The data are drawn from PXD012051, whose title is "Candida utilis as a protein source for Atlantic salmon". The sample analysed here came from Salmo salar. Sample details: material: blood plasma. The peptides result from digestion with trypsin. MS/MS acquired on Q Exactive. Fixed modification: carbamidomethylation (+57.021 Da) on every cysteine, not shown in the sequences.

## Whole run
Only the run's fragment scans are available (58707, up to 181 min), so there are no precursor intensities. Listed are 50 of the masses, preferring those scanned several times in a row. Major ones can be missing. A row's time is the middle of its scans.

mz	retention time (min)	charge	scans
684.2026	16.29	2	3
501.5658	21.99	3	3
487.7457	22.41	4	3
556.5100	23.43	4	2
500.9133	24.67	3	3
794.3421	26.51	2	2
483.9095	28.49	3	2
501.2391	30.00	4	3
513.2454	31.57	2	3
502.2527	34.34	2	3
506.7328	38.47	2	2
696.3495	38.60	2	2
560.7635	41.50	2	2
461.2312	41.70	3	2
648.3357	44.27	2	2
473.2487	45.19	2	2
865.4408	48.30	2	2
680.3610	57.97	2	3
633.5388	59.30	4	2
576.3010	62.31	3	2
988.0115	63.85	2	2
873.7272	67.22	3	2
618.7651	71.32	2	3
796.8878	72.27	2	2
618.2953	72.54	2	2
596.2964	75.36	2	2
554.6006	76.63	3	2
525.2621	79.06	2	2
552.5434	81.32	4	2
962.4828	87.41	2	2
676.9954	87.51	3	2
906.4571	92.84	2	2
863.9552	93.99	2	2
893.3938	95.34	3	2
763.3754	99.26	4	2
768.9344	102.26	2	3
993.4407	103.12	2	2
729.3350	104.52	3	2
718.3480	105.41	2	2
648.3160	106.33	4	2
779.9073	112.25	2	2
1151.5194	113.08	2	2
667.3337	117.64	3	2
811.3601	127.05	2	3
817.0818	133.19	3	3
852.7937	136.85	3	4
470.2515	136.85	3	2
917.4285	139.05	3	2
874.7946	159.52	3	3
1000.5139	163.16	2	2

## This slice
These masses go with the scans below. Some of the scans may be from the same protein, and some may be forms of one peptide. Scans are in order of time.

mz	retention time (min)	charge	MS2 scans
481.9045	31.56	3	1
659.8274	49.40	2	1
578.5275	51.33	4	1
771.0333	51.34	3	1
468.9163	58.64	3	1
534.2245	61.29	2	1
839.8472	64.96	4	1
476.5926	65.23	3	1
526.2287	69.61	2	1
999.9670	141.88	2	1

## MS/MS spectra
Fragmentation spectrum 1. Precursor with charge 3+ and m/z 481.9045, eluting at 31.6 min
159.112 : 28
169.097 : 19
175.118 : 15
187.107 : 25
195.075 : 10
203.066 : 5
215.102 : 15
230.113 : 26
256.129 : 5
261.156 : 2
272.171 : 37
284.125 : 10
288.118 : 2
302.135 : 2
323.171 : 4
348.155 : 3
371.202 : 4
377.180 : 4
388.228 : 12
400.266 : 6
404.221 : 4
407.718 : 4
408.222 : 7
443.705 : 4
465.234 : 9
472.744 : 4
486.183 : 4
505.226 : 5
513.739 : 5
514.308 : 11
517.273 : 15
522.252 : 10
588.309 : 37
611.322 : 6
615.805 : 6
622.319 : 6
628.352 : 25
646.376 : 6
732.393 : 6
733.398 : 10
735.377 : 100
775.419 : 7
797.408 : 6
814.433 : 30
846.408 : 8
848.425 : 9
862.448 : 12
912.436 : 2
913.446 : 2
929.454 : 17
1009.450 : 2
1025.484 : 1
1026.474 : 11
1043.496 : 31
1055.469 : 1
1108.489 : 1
Candidate peptides:
#1 VDSVNDWNNKPR (99%)
Matched peaks: 175.12 is y1 | 272.17 is y2 | 400.27 is y3 | 514.31 is y4 | 628.35 is y5 | 814.43 is y6 | 407.72 is y6^2 | 929.45 is y7 | 465.23 is y7^2 | 1043.50 is y8 | 522.25 is y8^2 | 215.10 is b2 | 302.14 is b3 | 611.32 is y5-NH3 | 797.41 is y6-NH3 | 912.44 is y7-NH3 | 1025.48 is y8-H2O | 1026.47 is y8-NH3 | 513.74 is y8-NH3^2 | 284.13 is b3-H2O | 187.11 is a2 | 203.07 is internal DS | 913.45 is y7-NH3+i
Probably mixed in: TQFAEVNR (2+, m/z 482.74): 230.11 is b2 | 377.18 is b3 | 388.23 is y3 | 517.27 is y4 | 588.31 is y5 | 735.38 is y6

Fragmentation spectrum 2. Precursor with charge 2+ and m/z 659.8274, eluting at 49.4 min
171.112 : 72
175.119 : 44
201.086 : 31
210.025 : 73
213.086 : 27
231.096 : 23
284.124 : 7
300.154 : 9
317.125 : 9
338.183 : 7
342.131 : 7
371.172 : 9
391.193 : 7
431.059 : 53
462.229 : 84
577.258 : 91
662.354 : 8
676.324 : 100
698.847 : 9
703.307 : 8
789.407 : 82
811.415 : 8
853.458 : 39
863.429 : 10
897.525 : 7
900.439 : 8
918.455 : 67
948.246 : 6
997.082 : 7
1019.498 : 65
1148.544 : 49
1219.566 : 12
Candidate peptides:
#1 VAETELVDASER (99%)
Matched peaks: 175.12 is y1 | 391.19 is y3 | 462.23 is y4 | 577.26 is y5 | 676.32 is y6 | 789.41 is y7 | 918.46 is y8 | 1019.50 is y9 | 1148.54 is y10 | 1219.57 is y11 | 171.11 is b2 | 300.15 is b3 | 900.44 is y8-H2O | 201.09 is internal AE | 213.09 is internal ET-H2O | 231.10 is internal ET

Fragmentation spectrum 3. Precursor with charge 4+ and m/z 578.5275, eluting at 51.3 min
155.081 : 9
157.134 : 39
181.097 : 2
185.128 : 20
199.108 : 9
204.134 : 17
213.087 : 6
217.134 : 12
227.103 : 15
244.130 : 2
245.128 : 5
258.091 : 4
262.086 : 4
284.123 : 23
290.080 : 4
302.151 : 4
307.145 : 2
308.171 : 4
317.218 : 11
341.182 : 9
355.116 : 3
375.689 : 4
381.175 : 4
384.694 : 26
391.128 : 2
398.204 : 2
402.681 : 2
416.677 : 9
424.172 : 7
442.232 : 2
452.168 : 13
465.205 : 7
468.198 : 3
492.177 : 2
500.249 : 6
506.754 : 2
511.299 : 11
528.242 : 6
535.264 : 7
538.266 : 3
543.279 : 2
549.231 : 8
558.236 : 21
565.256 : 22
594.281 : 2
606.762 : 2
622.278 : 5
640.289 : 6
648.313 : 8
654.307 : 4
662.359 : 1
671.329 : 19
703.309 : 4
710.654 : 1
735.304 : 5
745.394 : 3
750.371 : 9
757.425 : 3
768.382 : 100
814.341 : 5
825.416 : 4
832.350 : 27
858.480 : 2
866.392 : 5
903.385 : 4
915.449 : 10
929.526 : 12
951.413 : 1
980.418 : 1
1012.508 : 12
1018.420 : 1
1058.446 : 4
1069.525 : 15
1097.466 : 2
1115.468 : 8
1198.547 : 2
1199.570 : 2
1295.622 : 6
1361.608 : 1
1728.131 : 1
Candidate peptides:
#1 LAPDKTTCEPEGPFPCGHLGK (99%)
Matched peaks: 204.13 is y2 | 317.22 is y3 | 511.30 is y5 | 671.33 is y6 | 768.38 is y7 | 384.69 is y7^2 | 915.45 is y8 | 1012.51 is y9 | 506.75 is y9^2 | 1069.53 is y10 | 535.26 is y10^2 | 1295.62 is y12 | 648.31 is y12^2 | 185.13 is b2 | 654.31 is y6-NH3 | 157.13 is a2 | 155.08 is internal GP | 199.11 is internal EP-CO | 213.09 is internal PD | 217.13 is internal PF-CO | 227.10 is internal EP | 244.13 is internal DK | 245.13 is internal PF | 258.09 is internal PC | 262.09 is internal TC | 284.12 is internal APD | 290.08 is internal CE | 302.15 is internal GPF | 308.17 is internal GHL | 341.18 is internal PDK | 355.12 is internal CGH | 381.18 is internal PEGP | 391.13 is internal TCE | 442.23 is internal PDKT | 452.17 is internal PCGH | 492.18 is internal TTCE | 528.24 is internal PEGPF | 543.28 is internal PDKTT | 565.26 is internal PCGHL | 622.28 is internal PCGHLG | 703.31 is internal PDKTTC

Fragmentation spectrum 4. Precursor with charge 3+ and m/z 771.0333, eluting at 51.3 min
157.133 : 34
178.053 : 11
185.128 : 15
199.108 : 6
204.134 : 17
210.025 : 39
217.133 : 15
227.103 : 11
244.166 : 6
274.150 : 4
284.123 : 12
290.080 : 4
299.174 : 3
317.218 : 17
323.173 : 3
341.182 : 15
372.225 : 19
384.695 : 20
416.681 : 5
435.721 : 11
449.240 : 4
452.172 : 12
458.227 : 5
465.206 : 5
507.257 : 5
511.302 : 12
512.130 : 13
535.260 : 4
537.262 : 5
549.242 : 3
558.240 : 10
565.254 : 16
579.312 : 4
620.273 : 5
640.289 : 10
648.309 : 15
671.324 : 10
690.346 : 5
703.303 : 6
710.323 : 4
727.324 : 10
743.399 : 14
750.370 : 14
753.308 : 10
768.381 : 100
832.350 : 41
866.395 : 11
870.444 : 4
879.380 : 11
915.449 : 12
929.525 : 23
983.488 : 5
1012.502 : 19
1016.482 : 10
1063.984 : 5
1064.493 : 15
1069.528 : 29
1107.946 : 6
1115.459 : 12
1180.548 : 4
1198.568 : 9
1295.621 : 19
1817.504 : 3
The same neutral mass as scan 3, in a different charge state and at about the same time. Shared peaks include scan 3's y7, y7^2, y8, y9, y10, y10^2, y12 and y12^2.
Candidate peptides:
#1 LAPDKTTCEPEGPFPCGHLGK (99%)
Matched peaks: 204.13 is y2 | 317.22 is y3 | 511.30 is y5 | 671.32 is y6 | 768.38 is y7 | 384.70 is y7^2 | 915.45 is y8 | 458.23 is y8^2 | 1012.50 is y9 | 1069.53 is y10 | 535.26 is y10^2 | 1198.57 is y11 | 1295.62 is y12 | 648.31 is y12^2 | 1063.98 is y19^2 | 185.13 is b2 | 1180.55 is y11-H2O | 157.13 is a2 | 199.11 is internal EP-CO | 227.10 is internal EP | 284.12 is internal APD | 290.08 is internal CE | 341.18 is internal PDK | 452.17 is internal PCGH | 565.25 is internal PCGHL | 703.30 is internal PDKTTC

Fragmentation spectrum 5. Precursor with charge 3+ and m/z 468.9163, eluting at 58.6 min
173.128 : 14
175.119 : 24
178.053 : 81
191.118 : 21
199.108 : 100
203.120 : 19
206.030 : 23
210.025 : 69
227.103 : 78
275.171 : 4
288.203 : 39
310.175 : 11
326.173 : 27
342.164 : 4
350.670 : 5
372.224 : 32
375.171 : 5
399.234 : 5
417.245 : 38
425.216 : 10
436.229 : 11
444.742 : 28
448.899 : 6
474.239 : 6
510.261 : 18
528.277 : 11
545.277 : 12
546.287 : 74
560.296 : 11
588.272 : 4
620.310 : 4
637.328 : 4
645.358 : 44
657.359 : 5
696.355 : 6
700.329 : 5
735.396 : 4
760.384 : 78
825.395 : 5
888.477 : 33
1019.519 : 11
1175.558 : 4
Candidate peptides:
#1 NGLM[Oxidation]IAEIEELR with an M+1 precursor (45%)
#2 NGLM[Oxidation]LAEIEELR with an M+1 precursor (45%)
Matched peaks for the first candidate: 175.12 is y1 | 288.20 is y2 | 417.25 is y3 | 546.29 is y4 | 560.30 is y9^2 | 545.28 is b5 | 399.23 is y3-H2O | 528.28 is y4-H2O

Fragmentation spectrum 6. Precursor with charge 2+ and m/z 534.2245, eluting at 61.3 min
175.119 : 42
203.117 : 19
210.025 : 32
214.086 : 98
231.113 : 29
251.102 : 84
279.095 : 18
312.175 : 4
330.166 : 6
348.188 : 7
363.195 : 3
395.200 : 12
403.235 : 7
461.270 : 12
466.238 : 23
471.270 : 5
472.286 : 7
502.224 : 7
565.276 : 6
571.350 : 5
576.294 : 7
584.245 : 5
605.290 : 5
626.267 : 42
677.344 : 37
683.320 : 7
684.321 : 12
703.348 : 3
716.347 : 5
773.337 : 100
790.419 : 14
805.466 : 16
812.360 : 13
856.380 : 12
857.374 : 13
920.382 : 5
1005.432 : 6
Candidate peptides:
#1 FM[Oxidation]FCAGYR (99%)
Matched peaks: 175.12 is y1 | 395.20 is y3 | 466.24 is y4 | 626.27 is y5 | 773.34 is y6 | 920.38 is y7 | 231.11 is b2-CH4SO | 502.22 is precursor-CH4SO^2

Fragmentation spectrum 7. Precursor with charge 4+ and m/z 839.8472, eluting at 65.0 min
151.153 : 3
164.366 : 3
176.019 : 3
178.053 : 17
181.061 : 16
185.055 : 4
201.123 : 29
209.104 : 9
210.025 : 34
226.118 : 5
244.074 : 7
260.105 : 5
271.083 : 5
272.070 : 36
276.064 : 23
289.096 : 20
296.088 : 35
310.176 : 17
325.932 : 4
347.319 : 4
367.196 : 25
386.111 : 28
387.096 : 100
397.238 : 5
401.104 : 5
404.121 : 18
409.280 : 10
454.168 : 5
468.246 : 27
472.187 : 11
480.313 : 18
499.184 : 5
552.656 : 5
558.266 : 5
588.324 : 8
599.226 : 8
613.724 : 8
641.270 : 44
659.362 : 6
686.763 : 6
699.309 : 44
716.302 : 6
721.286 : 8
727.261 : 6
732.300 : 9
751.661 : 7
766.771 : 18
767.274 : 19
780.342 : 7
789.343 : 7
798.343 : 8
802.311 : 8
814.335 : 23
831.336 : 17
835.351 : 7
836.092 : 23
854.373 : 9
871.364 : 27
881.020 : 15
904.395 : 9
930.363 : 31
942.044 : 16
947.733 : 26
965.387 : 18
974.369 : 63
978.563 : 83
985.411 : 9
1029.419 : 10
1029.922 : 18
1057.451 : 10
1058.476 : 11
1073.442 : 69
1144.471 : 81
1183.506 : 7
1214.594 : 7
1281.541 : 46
Candidate peptides:
#1 QCDINNGGCSHFCVLNAQHAVCDCATGYK (99%)
Matched peaks: 310.18 is y2 | 367.20 is y3 | 468.25 is y4 | 699.31 is y6 | 814.34 is y7 | 974.37 is y8 | 1073.44 is y9 | 1144.47 is y10 | 1281.54 is y11 | 641.27 is y11^2 | 854.37 is y15^2 | 1057.45 is y18^2 | 871.36 is y23^3 | 289.10 is b2 | 404.12 is b3 | 802.31 is b7 | 732.30 is y13-NH3^2 | 271.08 is b2-H2O | 272.07 is b2-NH3 | 386.11 is b3-H2O | 387.10 is b3-NH3 | 613.72 is b11-NH3^2 | 686.76 is b12-H2O^2 | 766.77 is b13-H2O^2 | 767.27 is b13-NH3^2 | 930.36 is b16-NH3^2 | 965.39 is b17-H2O^2 | 1029.42 is b18-H2O^2 | 1029.92 is b18-NH3^2 | 1183.51 is b21-NH3^2 | 835.35 is precursor-H2O^4 | 209.10 is internal HA | 260.11 is internal CV | 276.06 is internal CD

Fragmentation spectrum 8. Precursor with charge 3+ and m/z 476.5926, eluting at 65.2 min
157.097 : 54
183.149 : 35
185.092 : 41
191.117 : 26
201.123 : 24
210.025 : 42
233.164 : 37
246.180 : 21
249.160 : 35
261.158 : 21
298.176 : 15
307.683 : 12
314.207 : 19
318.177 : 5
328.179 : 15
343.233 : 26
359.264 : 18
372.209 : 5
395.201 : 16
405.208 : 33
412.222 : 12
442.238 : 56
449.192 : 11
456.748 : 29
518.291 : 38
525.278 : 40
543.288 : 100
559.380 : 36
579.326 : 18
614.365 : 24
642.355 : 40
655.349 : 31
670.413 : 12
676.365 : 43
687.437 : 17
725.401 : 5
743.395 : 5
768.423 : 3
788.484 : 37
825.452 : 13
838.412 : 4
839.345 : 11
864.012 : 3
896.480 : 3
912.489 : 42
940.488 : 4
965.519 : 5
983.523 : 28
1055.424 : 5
Candidate peptides:
#1 SPLFASGLHLSGNK (99%)
Matched peaks: 261.16 is y2 | 318.18 is y3 | 405.21 is y4 | 518.29 is y5 | 655.35 is y6 | 328.18 is y6^2 | 825.45 is y8 | 912.49 is y9 | 456.75 is y9^2 | 983.52 is y10 | 185.09 is b2 | 298.18 is b3 | 965.52 is y10-H2O | 157.10 is a2 | 395.20 is internal SGLH

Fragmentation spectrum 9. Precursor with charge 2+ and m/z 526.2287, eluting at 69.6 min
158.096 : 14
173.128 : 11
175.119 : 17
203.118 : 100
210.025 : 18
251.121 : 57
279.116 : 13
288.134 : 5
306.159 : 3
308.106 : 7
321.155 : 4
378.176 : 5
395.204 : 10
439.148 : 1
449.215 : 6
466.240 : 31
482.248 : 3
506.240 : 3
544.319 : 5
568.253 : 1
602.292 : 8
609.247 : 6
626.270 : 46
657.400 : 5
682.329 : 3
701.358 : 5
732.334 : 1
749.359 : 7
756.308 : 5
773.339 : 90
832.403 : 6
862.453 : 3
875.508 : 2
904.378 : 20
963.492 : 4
Against scan 6, the neutral mass is about 15.99 Da lighter. Recurring here: scan 6's y1, y3, y4, y5 and y6. Shifted by that mass: scan 6's y7 to 904.38.
Candidate peptides:
#1 FMFCAGYR (99%)
Matched peaks: 175.12 is y1 | 395.20 is y3 | 466.24 is y4 | 626.27 is y5 | 773.34 is y6 | 904.38 is y7 | 279.12 is b2 | 321.16 is y2-NH3 | 378.18 is y3-NH3 | 449.22 is y4-NH3 | 609.25 is y5-NH3 | 756.31 is y6-NH3 | 251.12 is a2 | 308.11 is internal FC | 439.15 is internal MFC

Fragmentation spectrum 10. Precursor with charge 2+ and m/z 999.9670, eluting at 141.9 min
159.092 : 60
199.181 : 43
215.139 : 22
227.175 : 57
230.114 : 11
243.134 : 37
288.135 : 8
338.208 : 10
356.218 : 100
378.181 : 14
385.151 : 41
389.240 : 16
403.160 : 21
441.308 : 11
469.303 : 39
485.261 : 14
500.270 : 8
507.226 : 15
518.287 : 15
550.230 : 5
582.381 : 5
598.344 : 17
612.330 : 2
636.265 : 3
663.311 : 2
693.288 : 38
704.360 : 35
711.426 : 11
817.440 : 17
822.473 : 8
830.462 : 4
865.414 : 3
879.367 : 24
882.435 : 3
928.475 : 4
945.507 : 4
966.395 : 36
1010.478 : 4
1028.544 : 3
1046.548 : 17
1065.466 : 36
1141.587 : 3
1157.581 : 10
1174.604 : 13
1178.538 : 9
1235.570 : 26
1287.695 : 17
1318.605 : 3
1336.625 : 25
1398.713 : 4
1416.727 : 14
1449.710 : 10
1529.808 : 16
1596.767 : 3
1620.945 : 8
Candidate peptides:
#1 DTWFLTGIVSWGEECAK (99%)
Matched peaks: 378.18 is y3 | 507.23 is y4 | 636.27 is y5 | 693.29 is y6 | 879.37 is y7 | 966.40 is y8 | 1065.47 is y9 | 1178.54 is y10 | 1235.57 is y11 | 1336.63 is y12 | 1449.71 is y13 | 1596.77 is y14 | 403.16 is b3 | 550.23 is b4 | 663.31 is b5 | 1318.61 is y12-H2O | 385.15 is b3-H2O | 159.09 is imm. W
Probably mixed in: ILEIIELQTQIWELEK (2+, m/z 999.56): 227.18 is b2 | 356.22 is b3 | 389.24 is y3 | 469.30 is b4 | 582.38 is b5 | 704.36 is y5 | 711.43 is b6 | 817.44 is y6 | 945.51 is y7 | 1046.55 is y8 | 1174.60 is y9 | 1287.70 is y10 | 1416.73 is y11

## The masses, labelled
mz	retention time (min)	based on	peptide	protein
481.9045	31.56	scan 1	VDSVNDWNNKPR	Vascular cell adhesion protein 1 isoform X1 (A0ABM3CJ45)
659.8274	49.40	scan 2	VAETELVDASER	Myosin heavy chain, fast skeletal muscle-like (A0ABM3CJB4)
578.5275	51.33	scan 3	LAPDKTTCEPEGPFPCGHLGK	f9b
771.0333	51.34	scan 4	LAPDKTTCEPEGPFPCGHLGK	f9b
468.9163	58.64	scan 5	NGLM[Oxidation]IAEIEELR with an M+1 precursor (I or L uncertain)	Myosin heavy chain, fast skeletal muscle-like (A0ABM3CJB4)
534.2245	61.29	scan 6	FM[Oxidation]FCAGYR	f9b
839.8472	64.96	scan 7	QCDINNGGCSHFCVLNAQHAVCDCATGYK	f9b
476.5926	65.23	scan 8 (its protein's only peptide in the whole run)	SPLFASGLHLSGNK	Profilin (A0ABM3DFU5) (rests on one peptide)
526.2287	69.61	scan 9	FMFCAGYR	f9b
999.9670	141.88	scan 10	DTWFLTGIVSWGEECAK	f9b

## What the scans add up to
- Scans 2 and 5: 2 peptides of Myosin heavy chain, fast skeletal muscle-like (LOC123725409, A0ABM3CJB4). These scans cover residues 1680-1691 and 1703-1714 of its 1937 residues.
- Scans 3, 4, 6, 7, 9 and 10: 4 peptides of Coagulation factor IX (f9b, A0A1S3RIB5). These scans cover residues 130-179, 447-454 and 475-491 of its 525 residues.